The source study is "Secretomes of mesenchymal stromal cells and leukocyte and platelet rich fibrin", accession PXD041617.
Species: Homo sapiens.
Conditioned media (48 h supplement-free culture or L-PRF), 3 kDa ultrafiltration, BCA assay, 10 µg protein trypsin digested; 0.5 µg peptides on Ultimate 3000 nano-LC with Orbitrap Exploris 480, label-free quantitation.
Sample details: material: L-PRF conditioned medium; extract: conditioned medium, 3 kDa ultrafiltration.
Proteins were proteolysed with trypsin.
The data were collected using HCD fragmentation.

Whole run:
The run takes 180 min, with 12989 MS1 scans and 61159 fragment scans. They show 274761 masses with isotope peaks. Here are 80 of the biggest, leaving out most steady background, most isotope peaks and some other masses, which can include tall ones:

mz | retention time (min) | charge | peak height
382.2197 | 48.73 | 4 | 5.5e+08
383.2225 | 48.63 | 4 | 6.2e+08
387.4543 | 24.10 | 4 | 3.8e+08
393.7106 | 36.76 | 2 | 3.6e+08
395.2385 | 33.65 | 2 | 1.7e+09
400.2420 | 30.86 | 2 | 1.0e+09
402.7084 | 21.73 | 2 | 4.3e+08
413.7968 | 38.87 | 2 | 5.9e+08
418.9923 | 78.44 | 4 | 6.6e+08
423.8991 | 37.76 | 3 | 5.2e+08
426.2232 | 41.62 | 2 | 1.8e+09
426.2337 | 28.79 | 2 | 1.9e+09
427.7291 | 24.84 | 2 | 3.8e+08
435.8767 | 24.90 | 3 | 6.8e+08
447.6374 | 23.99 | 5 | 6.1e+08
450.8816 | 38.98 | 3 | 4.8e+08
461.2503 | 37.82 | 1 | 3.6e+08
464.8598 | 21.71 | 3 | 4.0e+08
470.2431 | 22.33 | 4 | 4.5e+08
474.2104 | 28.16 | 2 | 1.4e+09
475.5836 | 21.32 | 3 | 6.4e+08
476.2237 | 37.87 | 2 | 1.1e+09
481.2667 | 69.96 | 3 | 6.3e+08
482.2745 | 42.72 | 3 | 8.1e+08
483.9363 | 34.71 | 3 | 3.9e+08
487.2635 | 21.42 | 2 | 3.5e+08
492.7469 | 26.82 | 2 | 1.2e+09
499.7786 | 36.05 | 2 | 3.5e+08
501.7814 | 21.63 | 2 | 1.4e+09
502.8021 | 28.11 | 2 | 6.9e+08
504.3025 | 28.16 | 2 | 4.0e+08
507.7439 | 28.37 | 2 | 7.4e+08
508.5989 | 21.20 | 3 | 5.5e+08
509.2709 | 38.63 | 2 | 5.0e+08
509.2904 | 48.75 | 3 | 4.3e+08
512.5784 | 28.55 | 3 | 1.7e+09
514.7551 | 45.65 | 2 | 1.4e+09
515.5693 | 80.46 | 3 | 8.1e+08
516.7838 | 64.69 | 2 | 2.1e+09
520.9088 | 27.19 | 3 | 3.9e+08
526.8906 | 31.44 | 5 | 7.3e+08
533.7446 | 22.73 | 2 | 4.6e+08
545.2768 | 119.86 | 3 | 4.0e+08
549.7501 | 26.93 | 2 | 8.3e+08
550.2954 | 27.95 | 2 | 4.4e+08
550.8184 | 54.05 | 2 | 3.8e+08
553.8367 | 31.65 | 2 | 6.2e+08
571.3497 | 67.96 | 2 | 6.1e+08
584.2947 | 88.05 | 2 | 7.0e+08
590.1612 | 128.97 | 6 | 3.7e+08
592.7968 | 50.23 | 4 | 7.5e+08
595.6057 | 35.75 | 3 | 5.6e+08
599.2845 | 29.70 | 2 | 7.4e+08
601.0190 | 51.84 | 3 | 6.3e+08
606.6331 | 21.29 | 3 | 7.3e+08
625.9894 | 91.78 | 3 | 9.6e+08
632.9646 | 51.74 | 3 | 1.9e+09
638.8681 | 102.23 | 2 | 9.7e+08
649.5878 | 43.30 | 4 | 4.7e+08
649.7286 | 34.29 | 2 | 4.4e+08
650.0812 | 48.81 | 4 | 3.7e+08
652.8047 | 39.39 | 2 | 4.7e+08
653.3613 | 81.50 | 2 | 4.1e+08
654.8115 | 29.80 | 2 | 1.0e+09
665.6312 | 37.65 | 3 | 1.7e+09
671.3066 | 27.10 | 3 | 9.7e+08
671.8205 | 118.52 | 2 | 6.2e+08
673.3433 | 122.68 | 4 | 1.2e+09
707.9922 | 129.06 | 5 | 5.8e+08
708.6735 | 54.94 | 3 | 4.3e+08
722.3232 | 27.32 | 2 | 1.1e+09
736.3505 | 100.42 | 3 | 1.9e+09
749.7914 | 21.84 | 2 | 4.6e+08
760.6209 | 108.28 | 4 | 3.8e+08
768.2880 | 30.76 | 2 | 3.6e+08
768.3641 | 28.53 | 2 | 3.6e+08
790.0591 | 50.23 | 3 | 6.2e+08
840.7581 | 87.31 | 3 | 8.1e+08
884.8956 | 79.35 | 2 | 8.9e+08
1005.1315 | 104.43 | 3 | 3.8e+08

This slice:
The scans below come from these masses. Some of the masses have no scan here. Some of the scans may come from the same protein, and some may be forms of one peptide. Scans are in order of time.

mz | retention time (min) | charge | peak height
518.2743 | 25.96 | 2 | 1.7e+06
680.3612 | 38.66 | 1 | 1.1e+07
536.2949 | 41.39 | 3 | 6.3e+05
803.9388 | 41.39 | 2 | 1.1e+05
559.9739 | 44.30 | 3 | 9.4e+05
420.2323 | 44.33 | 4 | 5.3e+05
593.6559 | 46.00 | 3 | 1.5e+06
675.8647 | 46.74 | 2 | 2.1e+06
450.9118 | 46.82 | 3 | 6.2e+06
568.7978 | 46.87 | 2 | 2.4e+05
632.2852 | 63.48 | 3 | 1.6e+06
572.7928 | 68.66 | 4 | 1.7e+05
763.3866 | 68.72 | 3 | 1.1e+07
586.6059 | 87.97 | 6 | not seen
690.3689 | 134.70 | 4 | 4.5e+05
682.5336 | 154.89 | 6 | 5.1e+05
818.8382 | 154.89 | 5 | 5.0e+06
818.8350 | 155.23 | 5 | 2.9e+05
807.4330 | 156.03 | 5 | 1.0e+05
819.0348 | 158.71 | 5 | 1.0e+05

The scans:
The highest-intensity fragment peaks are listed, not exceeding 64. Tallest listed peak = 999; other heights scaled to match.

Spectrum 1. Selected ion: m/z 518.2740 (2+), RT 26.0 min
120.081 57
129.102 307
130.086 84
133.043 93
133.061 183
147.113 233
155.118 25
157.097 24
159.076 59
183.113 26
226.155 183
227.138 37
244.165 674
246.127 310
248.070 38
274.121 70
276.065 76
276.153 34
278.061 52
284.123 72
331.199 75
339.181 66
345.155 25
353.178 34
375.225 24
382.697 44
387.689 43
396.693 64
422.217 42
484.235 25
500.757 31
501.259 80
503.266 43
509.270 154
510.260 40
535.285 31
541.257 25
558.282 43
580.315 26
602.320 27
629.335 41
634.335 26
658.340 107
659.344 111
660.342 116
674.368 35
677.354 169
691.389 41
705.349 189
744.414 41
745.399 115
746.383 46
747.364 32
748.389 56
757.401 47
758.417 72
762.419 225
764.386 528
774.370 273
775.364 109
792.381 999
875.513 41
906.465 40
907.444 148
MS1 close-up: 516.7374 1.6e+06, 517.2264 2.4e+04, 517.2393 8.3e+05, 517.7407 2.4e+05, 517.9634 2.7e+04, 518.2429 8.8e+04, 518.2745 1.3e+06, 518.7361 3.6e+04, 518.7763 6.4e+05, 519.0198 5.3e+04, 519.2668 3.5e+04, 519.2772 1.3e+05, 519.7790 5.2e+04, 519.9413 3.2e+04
Best candidate: C[+57.0215]LARGFSPK [0.99]
Protein: Immunoglobulin heavy constant alpha 1 (IGHA1, P01876) (or a close relative)
Interpreted peaks: 147.113 -> y1 +K, 244.165 -> y2 +P, 331.199 -> y3 +S, 535.285 -> y5 +GF, 691.389 -> y6 +R, 762.419 -> y7 +A, 875.513 -> y8 +L, 274.121 -> b2 +C[+57.0215]L, 345.155 -> b3 +A, 501.259 -> b4 +R, 558.282 -> b5 +G, 705.349 -> b6 +F, 353.178 -> b6^2, 792.381 -> b7 +S, 396.693 -> b7^2, 129.102 -> y1-H2O, 130.086 -> y1-NH3, 226.155 -> y2-H2O, 227.138 -> y2-NH3, 674.368 -> y6-NH3, 744.414 -> y7-H2O, 745.399 -> y7-NH3, 484.235 -> b4-NH3, 541.257 -> b5-NH3, 774.370 -> b7-H2O, 387.689 -> b7-H2O^2, 133.043 -> a1, 246.127 -> a2, 677.354 -> a6, 764.386 -> a7, 509.270 -> precursor-H2O^2, 120.081 -> imm F

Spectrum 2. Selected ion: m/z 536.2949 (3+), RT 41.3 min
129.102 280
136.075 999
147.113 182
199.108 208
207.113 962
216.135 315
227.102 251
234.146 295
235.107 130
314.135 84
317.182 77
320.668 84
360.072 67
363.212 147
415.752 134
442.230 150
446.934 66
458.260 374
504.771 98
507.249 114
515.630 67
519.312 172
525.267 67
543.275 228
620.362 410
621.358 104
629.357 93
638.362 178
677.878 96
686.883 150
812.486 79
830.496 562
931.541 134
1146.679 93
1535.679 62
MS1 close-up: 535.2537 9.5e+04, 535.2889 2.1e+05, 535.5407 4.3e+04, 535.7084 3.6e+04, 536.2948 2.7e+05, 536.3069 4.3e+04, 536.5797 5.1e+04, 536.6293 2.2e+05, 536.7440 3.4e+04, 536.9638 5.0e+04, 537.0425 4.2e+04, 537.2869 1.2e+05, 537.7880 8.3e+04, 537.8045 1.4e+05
Best candidate: AYPESKTPLTATLSK [0.99]
Protein: Immunoglobulin heavy constant alpha 1 (IGHA1, P01876)
Interpreted peaks: 147.113 -> y1 +K, 234.146 -> y2 +S, 519.312 -> y5 +ATL, 620.362 -> y6 +T, 830.496 -> y8 +PL, 415.752 -> y8^2, 931.541 -> y9 +T, 1146.679 -> y11 +SK, 638.362 -> y12^2 +E, 686.883 -> y13^2 +P, 458.260 -> y13^3, 235.107 -> b2 +AY, 129.102 -> y1-H2O, 216.135 -> y2-H2O, 812.486 -> y8-H2O, 629.357 -> y12-H2O^2, 677.878 -> y13-H2O^2, 207.113 -> a2, 199.108 -> int. TP, 227.102 -> int. PE, 314.135 -> int. PES, 317.182 -> int. SKT, 442.230 -> int. PESK, 543.275 -> int. PESKT, 136.075 -> imm Y

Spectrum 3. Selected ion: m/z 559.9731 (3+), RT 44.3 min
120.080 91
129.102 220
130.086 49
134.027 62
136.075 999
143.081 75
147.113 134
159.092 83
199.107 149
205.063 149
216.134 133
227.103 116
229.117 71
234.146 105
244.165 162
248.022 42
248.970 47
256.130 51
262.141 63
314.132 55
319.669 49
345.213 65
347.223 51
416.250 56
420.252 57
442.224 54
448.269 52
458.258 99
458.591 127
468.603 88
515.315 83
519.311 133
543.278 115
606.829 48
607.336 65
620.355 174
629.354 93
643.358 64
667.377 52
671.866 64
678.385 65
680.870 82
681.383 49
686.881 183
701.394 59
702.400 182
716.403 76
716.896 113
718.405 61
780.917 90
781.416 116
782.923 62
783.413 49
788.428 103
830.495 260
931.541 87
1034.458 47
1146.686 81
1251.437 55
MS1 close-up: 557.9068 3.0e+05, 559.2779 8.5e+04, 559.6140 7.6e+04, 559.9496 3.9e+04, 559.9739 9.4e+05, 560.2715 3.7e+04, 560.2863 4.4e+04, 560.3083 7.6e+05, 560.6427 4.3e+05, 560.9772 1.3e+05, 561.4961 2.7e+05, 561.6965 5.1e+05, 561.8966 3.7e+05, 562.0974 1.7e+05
Against scan 2, this peptide measures about 71.03 Da heavier. Recurring here: that scan's y2, y5, y6, y8, y9, y11, y13^2 and y13^3.
Best candidate: AAYPESKTPLTATLSK [0.99]
Protein: Immunoglobulin heavy constant alpha 1 (IGHA1, P01876)
Interpreted peaks: 147.113 -> y1 +K, 234.146 -> y2 +S, 347.223 -> y3 +L, 448.269 -> y4 +T, 519.311 -> y5 +A, 620.355 -> y6 +T, 830.495 -> y8 +PL, 931.541 -> y9 +T, 1146.686 -> y11 +SK, 686.881 -> y13^2 +PE, 458.258 -> y13^3, 143.081 -> b2 +AA, 129.102 -> y1-H2O, 130.086 -> y1-NH3, 216.134 -> y2-H2O, 716.403 -> y7-NH3, 629.354 -> y12-H2O^2, 678.385 -> y13-NH3^2, 199.107 -> int. TP, 227.103 -> int. PE, 314.132 -> int. PES, 442.224 -> int. PESK, 543.278 -> int. PESKT, 136.075 -> imm Y, 458.591 -> y13^3 isotope

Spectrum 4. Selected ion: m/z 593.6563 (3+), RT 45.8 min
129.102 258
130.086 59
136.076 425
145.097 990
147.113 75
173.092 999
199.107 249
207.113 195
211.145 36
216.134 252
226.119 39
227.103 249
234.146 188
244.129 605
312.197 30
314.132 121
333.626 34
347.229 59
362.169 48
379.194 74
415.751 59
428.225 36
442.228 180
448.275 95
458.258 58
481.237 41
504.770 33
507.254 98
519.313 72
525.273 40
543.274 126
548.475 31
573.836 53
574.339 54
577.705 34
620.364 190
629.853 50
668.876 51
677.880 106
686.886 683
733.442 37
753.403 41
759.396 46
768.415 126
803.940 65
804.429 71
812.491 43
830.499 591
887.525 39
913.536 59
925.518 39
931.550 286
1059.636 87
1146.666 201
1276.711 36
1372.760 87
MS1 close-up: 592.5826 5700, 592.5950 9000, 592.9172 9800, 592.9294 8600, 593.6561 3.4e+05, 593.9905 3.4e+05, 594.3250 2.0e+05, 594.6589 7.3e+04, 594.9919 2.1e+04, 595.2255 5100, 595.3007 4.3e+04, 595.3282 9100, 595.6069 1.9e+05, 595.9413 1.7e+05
Compared with scan 3, the neutral mass is about 101.05 Da heavier. Shared peaks include that scan's y3, y4, y5, y6, y8, y9, y11 and y13^2. Shifted by that mass: that scan's b2 to 244.129 (b3 here).
Best candidate: TAAYPESKTPLTATLSK [0.99]
Protein: Immunoglobulin heavy constant alpha 1 (IGHA1, P01876)
Interpreted peaks: 147.113 -> y1 +K, 234.146 -> y2 +S, 347.229 -> y3 +L, 448.275 -> y4 +T, 519.313 -> y5 +A, 620.364 -> y6 +T, 733.442 -> y7 +L, 830.499 -> y8 +P, 415.751 -> y8^2, 931.550 -> y9 +T, 1059.636 -> y10 +K, 1146.666 -> y11 +S, 573.836 -> y11^2, 1372.760 -> y13 +PE, 686.886 -> y13^2, 768.415 -> y14^2 +Y, 803.940 -> y15^2 +A, 173.092 -> b2 +TA, 244.129 -> b3 +A, 129.102 -> y1-H2O, 130.086 -> y1-NH3, 812.491 -> y8-H2O, 913.536 -> y9-H2O, 629.853 -> y12-NH3^2, 677.880 -> y13-H2O^2, 226.119 -> b3-H2O, 145.097 -> a2, 216.134 -> a3, 199.107 -> int. TP, 211.145 -> int. PL, 227.103 -> int. PE, 314.132 -> int. PES, 442.228 -> int. PESK, 543.274 -> int. PESKT, 136.076 -> imm Y, 574.339 -> y11^2 isotope

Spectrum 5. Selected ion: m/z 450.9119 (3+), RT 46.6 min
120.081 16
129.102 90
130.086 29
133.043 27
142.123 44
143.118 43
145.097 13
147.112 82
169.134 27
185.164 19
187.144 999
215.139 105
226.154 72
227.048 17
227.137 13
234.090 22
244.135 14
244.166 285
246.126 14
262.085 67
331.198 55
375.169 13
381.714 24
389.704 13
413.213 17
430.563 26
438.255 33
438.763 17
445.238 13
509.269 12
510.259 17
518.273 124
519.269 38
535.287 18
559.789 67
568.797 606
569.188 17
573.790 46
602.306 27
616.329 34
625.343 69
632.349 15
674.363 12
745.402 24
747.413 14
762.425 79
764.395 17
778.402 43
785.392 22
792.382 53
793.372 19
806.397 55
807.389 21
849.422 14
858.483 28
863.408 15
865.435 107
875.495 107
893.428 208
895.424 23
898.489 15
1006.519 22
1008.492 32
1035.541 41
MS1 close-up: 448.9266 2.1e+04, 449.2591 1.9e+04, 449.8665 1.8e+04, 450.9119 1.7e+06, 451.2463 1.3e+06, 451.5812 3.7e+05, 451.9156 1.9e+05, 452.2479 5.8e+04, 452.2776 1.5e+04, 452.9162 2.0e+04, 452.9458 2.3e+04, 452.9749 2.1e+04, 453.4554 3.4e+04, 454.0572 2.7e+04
Relative to scan 1, the neutral mass is about 315.18 Da heavier. The peaks in common include scan 1's y1, y2, y3, y5 and y7.
Best candidate: TLTC[+57.0215]LARGFSPK [0.99]
Protein: Immunoglobulin heavy constant alpha 1 (IGHA1, P01876) (or a close relative)
Interpreted peaks: 147.112 -> y1 +K, 244.166 -> y2 +P, 331.198 -> y3 +S, 535.287 -> y5 +GF, 762.425 -> y7 +AR, 381.714 -> y7^2, 438.255 -> y8^2 +L, 1035.541 -> y9 +C[+57.0215], 518.273 -> y9^2, 568.797 -> y10^2 +T, 625.343 -> y11^2 +L, 215.139 -> b2 +TL, 129.102 -> y1-H2O, 130.086 -> y1-NH3, 226.154 -> y2-H2O, 227.137 -> y2-NH3, 674.363 -> y6-NH3, 745.402 -> y7-NH3, 858.483 -> y8-NH3, 509.269 -> y9-H2O^2, 559.789 -> y10-H2O^2, 616.329 -> y11-H2O^2, 187.144 -> a2, 445.238 -> precursor-NH3^3, 234.090 -> int. TC[+57.0215]-CO, 262.085 -> int. TC[+57.0215], 375.169 -> int. LTC[+57.0215], 120.081 -> imm F, 133.043 -> imm C(cam)

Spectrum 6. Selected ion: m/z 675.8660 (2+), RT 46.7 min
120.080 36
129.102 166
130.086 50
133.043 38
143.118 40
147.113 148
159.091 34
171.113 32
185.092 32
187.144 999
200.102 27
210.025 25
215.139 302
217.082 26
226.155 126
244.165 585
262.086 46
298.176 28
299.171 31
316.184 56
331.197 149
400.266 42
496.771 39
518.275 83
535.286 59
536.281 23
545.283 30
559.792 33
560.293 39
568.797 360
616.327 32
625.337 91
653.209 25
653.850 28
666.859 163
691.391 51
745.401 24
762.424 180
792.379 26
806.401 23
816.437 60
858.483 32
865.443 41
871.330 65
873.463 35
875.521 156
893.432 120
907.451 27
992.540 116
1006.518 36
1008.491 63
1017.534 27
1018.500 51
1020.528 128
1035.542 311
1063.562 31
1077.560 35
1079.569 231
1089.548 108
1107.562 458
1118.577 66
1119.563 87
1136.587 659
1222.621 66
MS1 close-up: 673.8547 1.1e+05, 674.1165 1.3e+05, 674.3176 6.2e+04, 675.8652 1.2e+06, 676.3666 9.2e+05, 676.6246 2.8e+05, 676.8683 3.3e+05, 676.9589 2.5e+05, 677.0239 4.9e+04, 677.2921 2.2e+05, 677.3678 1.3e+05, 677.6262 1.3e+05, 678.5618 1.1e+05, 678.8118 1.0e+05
Same neutral mass as scan 5, at another charge and at about the same time. The peaks in common include scan 5's y2, y3, y5, y7, y9, y9^2, y10^2 and y11^2.
Best candidate: TLTC[+57.0215]LARGFSPK [0.99]
Protein: Immunoglobulin heavy constant alpha 1 (IGHA1, P01876) (or a close relative)
Interpreted peaks: 147.113 -> y1 +K, 244.165 -> y2 +P, 331.197 -> y3 +S, 535.286 -> y5 +GF, 691.391 -> y6 +R, 762.424 -> y7 +A, 1035.542 -> y9 +C[+57.0215]L, 518.275 -> y9^2, 1136.587 -> y10 +T, 568.797 -> y10^2, 625.337 -> y11^2 +L, 215.139 -> b2 +TL, 316.184 -> b3 +T, 816.437 -> b7, 873.463 -> b8 +G, 1020.528 -> b9 +F, 1107.562 -> b10 +S, 129.102 -> y1-H2O, 130.086 -> y1-NH3, 226.155 -> y2-H2O, 745.401 -> y7-NH3, 858.483 -> y8-NH3, 1017.534 -> y9-H2O, 1118.577 -> y10-H2O, 1119.563 -> y10-NH3, 559.792 -> y10-H2O^2, 616.327 -> y11-H2O^2, 298.176 -> b3-H2O, 1089.548 -> b10-H2O, 545.283 -> b10-H2O^2, 187.144 -> a2, 992.540 -> a9, 1079.569 -> a10, 666.859 -> precursor-H2O^2, 185.092 -> int. SP, 262.086 -> int. TC[+57.0215], 120.080 -> imm F, 133.043 -> imm C(cam), 560.293 -> y10-H2O^2 isotope

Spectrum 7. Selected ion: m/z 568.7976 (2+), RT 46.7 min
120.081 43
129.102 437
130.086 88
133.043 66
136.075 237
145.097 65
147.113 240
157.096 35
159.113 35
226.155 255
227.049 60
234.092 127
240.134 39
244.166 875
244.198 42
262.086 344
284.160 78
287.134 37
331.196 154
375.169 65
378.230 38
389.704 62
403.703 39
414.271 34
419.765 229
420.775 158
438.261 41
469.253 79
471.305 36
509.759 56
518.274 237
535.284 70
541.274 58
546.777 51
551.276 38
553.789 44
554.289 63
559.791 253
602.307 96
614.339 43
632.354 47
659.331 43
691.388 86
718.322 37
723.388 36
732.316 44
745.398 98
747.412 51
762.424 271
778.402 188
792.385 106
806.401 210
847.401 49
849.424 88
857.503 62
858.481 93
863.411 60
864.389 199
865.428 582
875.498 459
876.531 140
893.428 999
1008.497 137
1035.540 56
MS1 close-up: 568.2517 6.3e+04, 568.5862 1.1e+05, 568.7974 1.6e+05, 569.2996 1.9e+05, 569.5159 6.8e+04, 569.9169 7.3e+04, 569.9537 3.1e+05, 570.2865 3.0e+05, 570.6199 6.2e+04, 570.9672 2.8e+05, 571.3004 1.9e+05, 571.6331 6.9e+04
Relative to scan 1, this peptide measures about 101.05 Da heavier. Recurring here: scan 1's y1, y2, y3, y5, y6 and y7. Moved by the same mass, divided by the ion's charge: scan 1's b2 to 375.169 (b3 here), b4 to 602.307 (b5 here), b5 to 659.331 (b6 here), b6 to 806.401 (b7 here), b6^2 to 403.703 (b7^2 here).
Best candidate: TC[+57.0215]LARGFSPK [0.99]
Protein: Immunoglobulin heavy constant alpha 1 (IGHA1, P01876) (or a close relative)
Interpreted peaks: 147.113 -> y1 +K, 244.166 -> y2 +P, 331.196 -> y3 +S, 535.284 -> y5 +GF, 691.388 -> y6 +R, 762.424 -> y7 +A, 438.261 -> y8^2 +L, 1035.540 -> y9 +C[+57.0215], 518.274 -> y9^2, 262.086 -> b2 +TC[+57.0215], 375.169 -> b3 +L, 602.307 -> b5 +AR, 659.331 -> b6 +G, 806.401 -> b7 +F, 403.703 -> b7^2, 893.428 -> b8 +S, 129.102 -> y1-H2O, 130.086 -> y1-NH3, 226.155 -> y2-H2O, 745.398 -> y7-NH3, 857.503 -> y8-H2O, 858.481 -> y8-NH3, 509.759 -> y9-NH3^2, 234.092 -> a2, 778.402 -> a7, 559.791 -> precursor-H2O^2, 120.081 -> imm F, 133.043 -> imm C(cam)

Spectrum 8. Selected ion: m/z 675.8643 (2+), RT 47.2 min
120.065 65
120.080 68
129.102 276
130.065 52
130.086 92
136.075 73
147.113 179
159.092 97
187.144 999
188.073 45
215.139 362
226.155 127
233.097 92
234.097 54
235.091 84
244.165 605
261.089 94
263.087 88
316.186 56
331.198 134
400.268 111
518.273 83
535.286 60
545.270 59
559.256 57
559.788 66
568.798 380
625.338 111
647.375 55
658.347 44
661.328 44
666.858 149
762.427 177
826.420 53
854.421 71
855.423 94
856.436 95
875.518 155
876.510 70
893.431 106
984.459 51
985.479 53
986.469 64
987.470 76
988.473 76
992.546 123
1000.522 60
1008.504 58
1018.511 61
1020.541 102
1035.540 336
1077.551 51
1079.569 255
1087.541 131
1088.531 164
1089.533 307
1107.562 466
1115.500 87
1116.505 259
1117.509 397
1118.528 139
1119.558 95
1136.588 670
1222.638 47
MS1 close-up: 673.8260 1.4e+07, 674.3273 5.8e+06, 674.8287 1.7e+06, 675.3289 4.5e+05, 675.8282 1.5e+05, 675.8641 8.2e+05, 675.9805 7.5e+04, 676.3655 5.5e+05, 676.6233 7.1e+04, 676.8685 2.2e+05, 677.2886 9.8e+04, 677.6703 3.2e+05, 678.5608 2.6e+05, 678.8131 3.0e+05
The same neutral mass as scan 5, at another charge. Shared peaks include scan 5's y2, y3, y5, y7, y9, y9^2, y10^2 and y11^2.
Best candidate: TLTC[+57.0215]LARGFSPK [0.99]
Protein: Immunoglobulin heavy constant alpha 1 (IGHA1, P01876) (or a close relative)
Interpreted peaks: 147.113 -> y1 +K, 244.165 -> y2 +P, 331.198 -> y3 +S, 535.286 -> y5 +GF, 762.427 -> y7 +AR, 875.518 -> y8 +L, 1035.540 -> y9 +C[+57.0215], 518.273 -> y9^2, 1136.588 -> y10 +T, 568.798 -> y10^2, 625.338 -> y11^2 +L, 215.139 -> b2 +TL, 316.186 -> b3 +T, 1107.562 -> b10, 129.102 -> y1-H2O, 130.086 -> y1-NH3, 226.155 -> y2-H2O, 1018.511 -> y9-NH3, 1119.558 -> y10-NH3, 559.788 -> y10-H2O^2, 856.436 -> b8-NH3, 187.144 -> a2, 1079.569 -> a10, 666.858 -> precursor-H2O^2, 120.080 -> imm F

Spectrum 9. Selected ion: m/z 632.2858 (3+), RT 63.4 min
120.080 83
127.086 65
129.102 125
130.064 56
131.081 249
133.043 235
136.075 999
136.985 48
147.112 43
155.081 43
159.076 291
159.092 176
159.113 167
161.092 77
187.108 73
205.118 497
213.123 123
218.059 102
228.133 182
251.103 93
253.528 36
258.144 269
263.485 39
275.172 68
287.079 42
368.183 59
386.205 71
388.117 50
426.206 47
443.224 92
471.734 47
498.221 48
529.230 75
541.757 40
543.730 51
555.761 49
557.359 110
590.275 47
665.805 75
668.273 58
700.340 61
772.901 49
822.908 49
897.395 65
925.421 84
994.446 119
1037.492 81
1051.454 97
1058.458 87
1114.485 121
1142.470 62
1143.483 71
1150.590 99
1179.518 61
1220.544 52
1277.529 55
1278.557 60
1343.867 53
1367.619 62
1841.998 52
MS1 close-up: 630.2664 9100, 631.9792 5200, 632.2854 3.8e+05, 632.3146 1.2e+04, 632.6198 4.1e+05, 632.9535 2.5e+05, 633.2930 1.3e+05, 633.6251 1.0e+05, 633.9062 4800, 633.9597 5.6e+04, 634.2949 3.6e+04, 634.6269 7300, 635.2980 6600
Best candidate: SAVQGPPERDLC[+57.0215]GC[+57.0215]YSV [0.99]
Protein: Immunoglobulin heavy constant alpha 1 (IGHA1, P01876) (or a close relative)
Interpreted peaks: 205.118 -> y2 +SV, 368.183 -> y3 +Y, 159.076 -> b2 +SA, 258.144 -> b3 +V, 386.205 -> b4 +Q, 443.224 -> b5 +G, 1037.492 -> b10, 1150.590 -> b11 +L, 1367.619 -> b13 +C[+57.0215]G, 187.108 -> y2-H2O, 426.206 -> b5-NH3, 131.081 -> a2, 127.086 -> int. GP-CO, 155.081 -> int. GP, 218.059 -> int. C[+57.0215]G, 228.133 -> int. VQ, 251.103 -> int. YS, 133.043 -> imm C(cam), 136.075 -> imm Y

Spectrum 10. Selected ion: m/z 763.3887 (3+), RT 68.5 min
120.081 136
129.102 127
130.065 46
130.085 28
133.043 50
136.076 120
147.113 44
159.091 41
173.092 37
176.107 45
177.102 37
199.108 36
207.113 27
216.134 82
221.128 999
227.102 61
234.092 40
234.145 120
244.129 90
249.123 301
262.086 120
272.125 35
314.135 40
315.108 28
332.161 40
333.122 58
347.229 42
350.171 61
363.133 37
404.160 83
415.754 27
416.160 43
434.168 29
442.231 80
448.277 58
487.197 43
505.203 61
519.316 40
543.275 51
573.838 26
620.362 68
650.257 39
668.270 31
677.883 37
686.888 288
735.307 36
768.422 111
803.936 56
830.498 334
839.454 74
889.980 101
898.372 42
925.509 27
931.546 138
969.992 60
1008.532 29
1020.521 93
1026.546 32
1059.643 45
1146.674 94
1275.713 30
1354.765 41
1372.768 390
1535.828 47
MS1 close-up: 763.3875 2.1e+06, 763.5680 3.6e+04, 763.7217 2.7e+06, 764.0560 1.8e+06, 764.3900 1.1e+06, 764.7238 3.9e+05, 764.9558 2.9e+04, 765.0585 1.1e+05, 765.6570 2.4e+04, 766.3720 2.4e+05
Compared with scan 4, the neutral mass is about 509.20 Da heavier. Recurring here: scan 4's y9, y10, y11, y11^2, y13, y13^2, y14^2 and y15^2.
Best candidate: TFTC[+57.0215]TAAYPESKTPLTATLSK [0.99]
Protein: Immunoglobulin heavy constant alpha 1 (IGHA1, P01876)
Interpreted peaks: 147.113 -> y1 +K, 234.145 -> y2 +S, 347.229 -> y3 +L, 448.277 -> y4 +T, 519.316 -> y5 +A, 620.362 -> y6 +T, 830.498 -> y8 +PL, 415.754 -> y8^2, 931.546 -> y9 +T, 1059.643 -> y10 +K, 1146.674 -> y11 +S, 573.838 -> y11^2, 1275.713 -> y12 +E, 1372.768 -> y13 +P, 686.888 -> y13^2, 1535.828 -> y14 +Y, 768.422 -> y14^2, 803.936 -> y15^2 +A, 839.454 -> y16^2 +A, 889.980 -> y17^2 +T, 969.992 -> y18^2 +C[+57.0215], 1020.521 -> y19^2 +T, 249.123 -> b2 +TF, 350.171 -> b3 +T, 129.102 -> y1-H2O, 130.085 -> y1-NH3, 216.134 -> y2-H2O, 1354.765 -> y13-H2O, 677.883 -> y13-H2O^2, 332.161 -> b3-H2O, 735.307 -> b7-H2O, 898.372 -> b8-H2O, 221.128 -> a2, 173.092 -> int. TA, 199.108 -> int. TP, 227.102 -> int. PE, 234.092 -> int. TC[+57.0215]-CO, 244.129 -> int. TAA, 262.086 -> int. TC[+57.0215], 314.135 -> int. PES, 333.122 -> int. C[+57.0215]TA, 363.133 -> int. TC[+57.0215]T, 404.160 -> int. C[+57.0215]TAA, 434.168 -> int. TC[+57.0215]TA, 442.231 -> int. PESK, 543.275 -> int. PESKT, 120.081 -> imm F, 133.043 -> imm C(cam), 136.076 -> imm Y

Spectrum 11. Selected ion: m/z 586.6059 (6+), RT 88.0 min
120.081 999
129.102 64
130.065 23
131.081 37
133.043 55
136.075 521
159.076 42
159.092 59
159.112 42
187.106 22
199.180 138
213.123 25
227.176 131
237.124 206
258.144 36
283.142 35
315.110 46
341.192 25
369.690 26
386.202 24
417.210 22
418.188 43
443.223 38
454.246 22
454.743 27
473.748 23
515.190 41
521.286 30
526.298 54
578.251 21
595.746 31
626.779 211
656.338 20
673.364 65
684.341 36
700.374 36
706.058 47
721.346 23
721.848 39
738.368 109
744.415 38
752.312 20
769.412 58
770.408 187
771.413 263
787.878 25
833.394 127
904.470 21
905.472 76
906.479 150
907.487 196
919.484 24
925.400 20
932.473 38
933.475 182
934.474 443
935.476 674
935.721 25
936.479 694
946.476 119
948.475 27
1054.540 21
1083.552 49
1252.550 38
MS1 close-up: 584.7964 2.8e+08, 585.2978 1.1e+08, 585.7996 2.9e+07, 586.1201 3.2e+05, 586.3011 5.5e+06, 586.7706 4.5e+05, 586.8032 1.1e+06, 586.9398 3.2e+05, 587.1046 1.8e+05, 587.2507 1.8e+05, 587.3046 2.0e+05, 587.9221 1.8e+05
Relative to scan 9, the neutral mass is about 1619.76 Da heavier. The peaks in common include that scan's b2, b3, b4 and b5.
Best candidate: SAVQGPPERDLC[+57.0215]GC[+57.0215]YSVSSVLPGC[+57.0215]AEPWNHGK [0.90]
Protein: Immunoglobulin heavy constant alpha 1 (IGHA1, P01876)
Interpreted peaks: 341.192 -> y3 +HGK, 738.368 -> y6 +PWN, 369.690 -> y6^2, 578.251 -> y10^2, 1252.550 -> y11 +P, 626.779 -> y11^2, 418.188 -> y11^3, 159.076 -> b2 +SA, 258.144 -> b3 +V, 386.202 -> b4 +Q, 443.223 -> b5 +G, 129.102 -> y1-H2O, 187.106 -> y2-NH3, 721.346 -> y6-NH3, 131.081 -> a2, 133.043 -> imm C(cam), 136.075 -> imm Y, 159.092 -> imm W

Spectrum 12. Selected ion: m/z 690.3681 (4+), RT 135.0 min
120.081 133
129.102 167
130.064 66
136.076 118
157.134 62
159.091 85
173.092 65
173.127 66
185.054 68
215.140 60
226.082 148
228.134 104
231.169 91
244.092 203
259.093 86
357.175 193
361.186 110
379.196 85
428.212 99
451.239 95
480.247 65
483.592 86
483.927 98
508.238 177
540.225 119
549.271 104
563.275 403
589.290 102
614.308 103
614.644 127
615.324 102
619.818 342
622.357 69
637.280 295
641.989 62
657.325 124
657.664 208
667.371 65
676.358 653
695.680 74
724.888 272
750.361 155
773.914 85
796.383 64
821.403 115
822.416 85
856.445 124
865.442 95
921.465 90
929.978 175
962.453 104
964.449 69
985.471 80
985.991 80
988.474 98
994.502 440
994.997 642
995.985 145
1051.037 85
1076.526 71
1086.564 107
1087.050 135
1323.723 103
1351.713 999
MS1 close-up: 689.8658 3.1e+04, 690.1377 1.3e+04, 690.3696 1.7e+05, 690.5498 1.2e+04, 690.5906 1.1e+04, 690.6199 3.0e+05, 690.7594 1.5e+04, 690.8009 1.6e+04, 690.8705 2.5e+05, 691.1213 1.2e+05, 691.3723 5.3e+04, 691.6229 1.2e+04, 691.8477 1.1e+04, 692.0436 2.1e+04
Best candidate: SGNTFRPEVHLLPPPSEELALNELV [0.90]
Protein: Immunoglobulin heavy constant alpha 1 (IGHA1, P01876) (or a close relative)
Interpreted peaks: 231.169 -> y2 +LV, 988.474 -> b9, 563.275 -> b10^2 +H, 619.818 -> b11^2 +L, 1351.713 -> b12 +L, 676.358 -> b12^2, 451.239 -> b12^3, 724.888 -> b13^2 +P, 483.592 -> b13^3, 865.442 -> b16^2 +PPS, 929.978 -> b17^2 +E, 994.502 -> b18^2 +E, 1051.037 -> b19^2 +L, 1086.564 -> b20^2 +A, 856.445 -> b16-H2O^2, 921.465 -> b17-NH3^2, 985.991 -> b18-NH3^2, 1323.723 -> a12, 226.082 -> int. NE-H2O, 228.134 -> int. LN, 244.092 -> int. NE, 259.093 -> int. EE, 357.175 -> int. LNE, 379.196 -> int. PPPS, 428.212 -> int. ALNE, 508.238 -> int. PPPSE, 540.225 -> int. PPSEE, 637.280 -> int. PPPSEE, 120.081 -> imm F, 483.927 -> b13^3 isotope, 994.997 -> b18^2 isotope

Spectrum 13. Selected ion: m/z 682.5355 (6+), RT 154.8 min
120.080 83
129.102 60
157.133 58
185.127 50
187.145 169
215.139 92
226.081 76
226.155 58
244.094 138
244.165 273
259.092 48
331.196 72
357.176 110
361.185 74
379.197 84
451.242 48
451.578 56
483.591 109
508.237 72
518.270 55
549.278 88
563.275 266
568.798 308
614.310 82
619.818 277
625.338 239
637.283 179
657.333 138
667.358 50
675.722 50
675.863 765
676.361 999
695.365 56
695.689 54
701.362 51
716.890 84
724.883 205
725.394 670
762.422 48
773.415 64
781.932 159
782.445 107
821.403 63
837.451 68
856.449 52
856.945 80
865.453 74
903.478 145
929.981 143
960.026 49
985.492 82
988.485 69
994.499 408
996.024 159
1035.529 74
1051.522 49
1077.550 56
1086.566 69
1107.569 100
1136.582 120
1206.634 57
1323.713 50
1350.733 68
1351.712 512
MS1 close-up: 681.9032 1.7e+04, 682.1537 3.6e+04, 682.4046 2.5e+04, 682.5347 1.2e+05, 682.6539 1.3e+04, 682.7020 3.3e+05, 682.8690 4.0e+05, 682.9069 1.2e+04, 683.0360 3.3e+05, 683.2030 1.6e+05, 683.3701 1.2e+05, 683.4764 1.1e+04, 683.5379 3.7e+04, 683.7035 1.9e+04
Relative to scan 12, the neutral mass is about 1331.73 Da heavier. Shared peaks include that scan's b12^2, b12^3, b13^2, b13^3, b16^2, b17^2, b18^2 and b20^2.
Best candidate: SGNTFRPEVHLLPPPSEELALNELVTLTC[+57.0215]LARGFSPK [0.90]
Protein: Immunoglobulin heavy constant alpha 1 (IGHA1, P01876) (or a close relative)
Interpreted peaks: 244.165 -> y2 +PK, 331.196 -> y3 +S, 762.422 -> y7, 1035.529 -> y9 +C[+57.0215]L, 518.270 -> y9^2, 1136.582 -> y10 +T, 568.798 -> y10^2, 625.338 -> y11^2 +L, 1350.733 -> y12 +T, 675.863 -> y12^2, 725.394 -> y13^2 +V, 781.932 -> y14^2 +L, 903.478 -> y16^2 +NE, 960.026 -> y17^2 +L, 988.485 -> b9, 563.275 -> b10^2 +H, 619.818 -> b11^2 +L, 1351.712 -> b12 +L, 676.361 -> b12^2, 451.242 -> b12^3, 724.883 -> b13^2 +P, 483.591 -> b13^3, 773.415 -> b14^2 +P, 865.453 -> b16^2 +PS, 929.981 -> b17^2 +E, 994.499 -> b18^2 +E, 1086.566 -> b20^2 +LA, 129.102 -> y1-H2O, 226.155 -> y2-H2O, 716.890 -> y13-NH3^2, 837.451 -> y15-H2O^2, 667.358 -> b12-H2O^2, 856.449 -> b16-H2O^2, 856.945 -> b16-NH3^2, 985.492 -> b18-H2O^2, 1077.550 -> b20-H2O^2, 1323.713 -> a12, 157.133 -> int. LA-CO, 185.127 -> int. LA, 187.145 -> int. TL-CO, 215.139 -> int. TL, 226.081 -> int. NE-H2O, 244.094 -> int. NE, 259.092 -> int. EE, 357.176 -> int. LNE, 379.197 -> int. PPPS, 508.237 -> int. PPPSE, 637.283 -> int. PPPSEE, 120.080 -> imm F, 451.578 -> b12^3 isotope

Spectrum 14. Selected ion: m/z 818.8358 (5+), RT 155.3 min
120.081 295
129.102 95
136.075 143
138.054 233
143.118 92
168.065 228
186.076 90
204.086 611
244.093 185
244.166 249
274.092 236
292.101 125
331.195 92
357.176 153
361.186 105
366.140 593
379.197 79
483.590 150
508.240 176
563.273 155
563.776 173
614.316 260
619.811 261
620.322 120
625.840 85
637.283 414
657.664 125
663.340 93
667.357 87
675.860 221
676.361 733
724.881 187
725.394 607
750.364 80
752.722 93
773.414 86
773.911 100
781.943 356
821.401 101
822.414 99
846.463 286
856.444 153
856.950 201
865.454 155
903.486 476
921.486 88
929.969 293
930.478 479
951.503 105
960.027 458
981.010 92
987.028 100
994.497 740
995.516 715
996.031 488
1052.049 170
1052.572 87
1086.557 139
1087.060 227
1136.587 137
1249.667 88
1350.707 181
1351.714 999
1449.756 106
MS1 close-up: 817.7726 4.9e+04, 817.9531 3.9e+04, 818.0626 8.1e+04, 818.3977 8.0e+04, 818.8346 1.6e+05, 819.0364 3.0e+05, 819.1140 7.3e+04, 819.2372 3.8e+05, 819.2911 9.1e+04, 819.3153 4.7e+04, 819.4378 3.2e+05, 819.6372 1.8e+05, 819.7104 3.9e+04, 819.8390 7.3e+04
Same neutral mass as scan 13, at another charge and at about the same time. Recurring here: scan 13's y3, y10, y12, y12^2, y13^2, y14^2, y16^2 and y17^2.
Best candidate: SGNTFRPEVHLLPPPSEELALNELVTLTC[+57.0215]LARGFSPK [0.99]
Protein: Immunoglobulin heavy constant alpha 1 (IGHA1, P01876) (or a close relative)
Interpreted peaks: 244.166 -> y2 +PK, 331.195 -> y3 +S, 1136.587 -> y10, 1249.667 -> y11 +L, 1350.707 -> y12 +T, 675.860 -> y12^2, 725.394 -> y13^2 +V, 781.943 -> y14^2 +L, 846.463 -> y15^2 +E, 903.486 -> y16^2 +N, 960.027 -> y17^2 +L, 951.503 -> y26^3, 563.273 -> b10^2, 619.811 -> b11^2 +L, 1351.714 -> b12 +L, 676.361 -> b12^2, 724.881 -> b13^2 +P, 483.590 -> b13^3, 773.414 -> b14^2 +P, 865.454 -> b16^2 +PS, 929.969 -> b17^2 +E, 620.322 -> b17^3, 994.497 -> b18^2 +E, 663.340 -> b18^3, 1086.557 -> b20^2 +LA, 129.102 -> y1-H2O, 987.028 -> y18-NH3^2, 667.357 -> b12-H2O^2, 856.444 -> b16-H2O^2, 856.950 -> b16-NH3^2, 244.093 -> int. NE, 357.176 -> int. LNE, 379.197 -> int. PPPS, 508.240 -> int. PPPSE, 637.283 -> int. PPPSEE, 120.081 -> imm F, 563.776 -> b10^2 isotope, 773.911 -> b14^2 isotope, 930.478 -> b17^2 isotope, 1087.060 -> b20^2 isotope

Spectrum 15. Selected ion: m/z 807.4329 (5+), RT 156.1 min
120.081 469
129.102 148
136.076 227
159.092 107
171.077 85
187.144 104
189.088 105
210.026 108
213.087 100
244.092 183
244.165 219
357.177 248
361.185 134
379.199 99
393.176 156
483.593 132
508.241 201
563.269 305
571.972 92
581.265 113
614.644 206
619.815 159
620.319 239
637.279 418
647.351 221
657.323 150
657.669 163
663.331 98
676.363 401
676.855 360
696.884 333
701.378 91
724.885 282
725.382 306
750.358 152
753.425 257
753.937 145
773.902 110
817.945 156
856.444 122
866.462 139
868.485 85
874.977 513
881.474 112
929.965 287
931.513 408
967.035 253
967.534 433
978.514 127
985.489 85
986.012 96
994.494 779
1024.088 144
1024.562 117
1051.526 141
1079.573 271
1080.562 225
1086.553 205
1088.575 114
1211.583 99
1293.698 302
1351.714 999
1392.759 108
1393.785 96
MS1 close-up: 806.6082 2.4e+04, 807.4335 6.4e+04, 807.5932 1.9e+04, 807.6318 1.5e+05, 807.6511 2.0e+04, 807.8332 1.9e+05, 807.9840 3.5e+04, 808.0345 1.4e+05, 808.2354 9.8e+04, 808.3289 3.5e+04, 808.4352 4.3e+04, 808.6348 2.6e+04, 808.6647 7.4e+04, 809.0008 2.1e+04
Against scan 14, the neutral mass is about 57.01 Da lighter. Recurring here: scan 14's b12^2, b13^2, b13^3, b17^2, b17^3, b18^2, b20^2 and y2. Shifted by that mass, divided by the ion's charge: scan 14's y10 to 1079.573, y12 to 1293.698, y12^2 to 647.351, y13^2 to 696.884, y14^2 to 753.425.
Best candidate: SGNTFRPEVHLLPPPSEELALNELVTLTCLARGFSPK [0.90]
Protein: Immunoglobulin heavy constant alpha 1 (IGHA1, P01876) (or a close relative)
Interpreted peaks: 244.165 -> y2 +PK, 978.514 -> y9, 1079.573 -> y10 +T, 1293.698 -> y12 +TL, 647.351 -> y12^2, 1392.759 -> y13 +V, 696.884 -> y13^2, 753.425 -> y14^2 +L, 817.945 -> y15^2 +E, 874.977 -> y16^2 +N, 931.513 -> y17^2 +L, 967.035 -> y18^2 +A, 663.331 -> b6, 563.269 -> b10^2, 619.815 -> b11^2 +L, 1351.714 -> b12 +L, 676.363 -> b12^2, 724.885 -> b13^2 +P, 483.593 -> b13^3, 929.965 -> b17^2, 620.319 -> b17^3, 994.494 -> b18^2 +E, 1086.553 -> b20^2 +LA, 129.102 -> y1-H2O, 866.462 -> y16-NH3^2, 856.444 -> b16-H2O^2, 985.489 -> b18-H2O^2, 244.092 -> int. NE, 357.177 -> int. LNE, 379.199 -> int. PPPS, 508.241 -> int. PPPSE, 637.279 -> int. PPPSEE, 120.081 -> imm F, 725.382 -> b13^2 isotope, 967.534 -> y18^2 isotope

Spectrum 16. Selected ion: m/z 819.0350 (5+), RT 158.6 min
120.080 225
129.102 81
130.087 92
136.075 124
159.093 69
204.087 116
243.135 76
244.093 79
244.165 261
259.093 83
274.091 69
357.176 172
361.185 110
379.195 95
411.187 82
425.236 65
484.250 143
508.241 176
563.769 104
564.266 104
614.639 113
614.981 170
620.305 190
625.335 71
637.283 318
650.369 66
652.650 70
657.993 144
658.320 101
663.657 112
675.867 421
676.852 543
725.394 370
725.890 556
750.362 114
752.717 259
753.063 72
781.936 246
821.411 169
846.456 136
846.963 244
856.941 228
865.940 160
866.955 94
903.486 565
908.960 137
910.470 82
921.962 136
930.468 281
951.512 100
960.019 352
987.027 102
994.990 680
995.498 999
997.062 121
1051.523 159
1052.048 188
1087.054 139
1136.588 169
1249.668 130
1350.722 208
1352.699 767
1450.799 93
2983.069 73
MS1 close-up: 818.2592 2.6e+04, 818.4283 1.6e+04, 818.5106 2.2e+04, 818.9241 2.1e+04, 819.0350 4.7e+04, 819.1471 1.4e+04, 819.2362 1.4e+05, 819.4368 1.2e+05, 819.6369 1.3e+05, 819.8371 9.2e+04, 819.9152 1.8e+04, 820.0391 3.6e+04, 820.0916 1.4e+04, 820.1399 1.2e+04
Against scan 13, the neutral mass is about 0.97 Da heavier. Recurring here: scan 13's y10, y11^2, y12, y12^2, y13^2, y14^2, y16^2 and y17^2. Shifted by that mass, divided by the ion's charge: scan 13's b10^2 to 563.769, b11^2 to 620.305, b12 to 1352.699, b12^2 to 676.852, b16^2 to 865.940.
Best candidate: SGN[+0.9840]TFRPEVHLLPPPSEELALNELVTLTC[+57.0215]LARGFSPK [0.80]; or something unlisted [0.20]
Protein: Immunoglobulin heavy constant alpha 1 (IGHA1, P01876) (or a close relative), if the peptide is right
Interpreted peaks: 244.165 -> y2 +PK, 1136.588 -> y10, 1249.668 -> y11 +L, 625.335 -> y11^2, 1350.722 -> y12 +T, 675.867 -> y12^2, 725.394 -> y13^2 +V, 781.936 -> y14^2 +L, 846.456 -> y15^2 +E, 903.486 -> y16^2 +N, 960.019 -> y17^2 +L, 951.512 -> y26^3, 563.769 -> b10^2, 620.305 -> b11^2 +L, 1352.699 -> b12 +L, 676.852 -> b12^2, 865.940 -> b16^2, 930.468 -> b17^2 +E, 994.990 -> b18^2 +E, 663.657 -> b18^3, 1051.523 -> b19^2 +L, 1087.054 -> b20^2 +A, 129.102 -> y1-H2O, 130.087 -> y1-NH3, 987.027 -> y18-NH3^2, 856.941 -> b16-H2O^2, 921.962 -> b17-NH3^2, 243.135 -> int. EL, 244.093 -> int. NE, 259.093 -> int. EE, 357.176 -> int. LNE, 379.195 -> int. PPPS, 411.187 -> int. PPSE, 508.241 -> int. PPPSE, 637.283 -> int. PPPSEE, 120.080 -> imm F, 564.266 -> b10^2 isotope, 725.890 -> y13^2 isotope, 846.963 -> y15^2 isotope, 995.498 -> b18^2 isotope

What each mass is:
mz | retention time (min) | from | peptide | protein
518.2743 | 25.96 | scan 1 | C[+57.0215]LARGFSPK | IGHA1 (or a close relative)
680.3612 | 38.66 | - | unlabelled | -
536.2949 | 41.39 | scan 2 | AYPESKTPLTATLSK | IGHA1
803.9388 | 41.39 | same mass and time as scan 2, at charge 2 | AYPESKTPLTATLSK | IGHA1
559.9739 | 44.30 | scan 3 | AAYPESKTPLTATLSK | IGHA1
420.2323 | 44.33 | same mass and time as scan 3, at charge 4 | AAYPESKTPLTATLSK | IGHA1
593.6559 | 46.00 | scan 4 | TAAYPESKTPLTATLSK | IGHA1
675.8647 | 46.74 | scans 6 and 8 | TLTC[+57.0215]LARGFSPK | IGHA1 (or a close relative)
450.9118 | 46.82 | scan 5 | TLTC[+57.0215]LARGFSPK | IGHA1 (or a close relative)
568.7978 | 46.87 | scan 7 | TC[+57.0215]LARGFSPK | IGHA1 (or a close relative)
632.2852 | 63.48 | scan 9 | SAVQGPPERDLC[+57.0215]GC[+57.0215]YSV | IGHA1 (or a close relative)
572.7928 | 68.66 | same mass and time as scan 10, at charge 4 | TFTC[+57.0215]TAAYPESKTPLTATLSK | IGHA1
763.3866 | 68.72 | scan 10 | TFTC[+57.0215]TAAYPESKTPLTATLSK | IGHA1
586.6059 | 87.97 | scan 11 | SAVQGPPERDLC[+57.0215]GC[+57.0215]YSVSSVLPGC[+57.0215]AEPWNHGK | IGHA1
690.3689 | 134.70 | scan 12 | SGNTFRPEVHLLPPPSEELALNELV | IGHA1 (or a close relative)
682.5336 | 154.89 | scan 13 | SGNTFRPEVHLLPPPSEELALNELVTLTC[+57.0215]LARGFSPK | IGHA1 (or a close relative)
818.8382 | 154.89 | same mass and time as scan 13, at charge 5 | SGNTFRPEVHLLPPPSEELALNELVTLTC[+57.0215]LARGFSPK | IGHA1 (or a close relative)
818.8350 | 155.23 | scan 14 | SGNTFRPEVHLLPPPSEELALNELVTLTC[+57.0215]LARGFSPK | IGHA1 (or a close relative)
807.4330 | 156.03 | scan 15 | SGNTFRPEVHLLPPPSEELALNELVTLTCLARGFSPK | IGHA1 (or a close relative)
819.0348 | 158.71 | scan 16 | SGN[+0.9840]TFRPEVHLLPPPSEELALNELVTLTC[+57.0215]LARGFSPK (uncertain) | IGHA1 (or a close relative), if the peptide is right

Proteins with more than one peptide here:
- Scans 1, 2, 3, 4, 5, 6, 7, 8, 9, 10, 11, 12, 13, 14 and 15: 11 peptides of Immunoglobulin heavy constant alpha 1 (IGHA1, P01876). These scans cover residues 169-258 of its 398 residues. 6 of the peptides could also come from a close relative. Scan 16 may belong here too.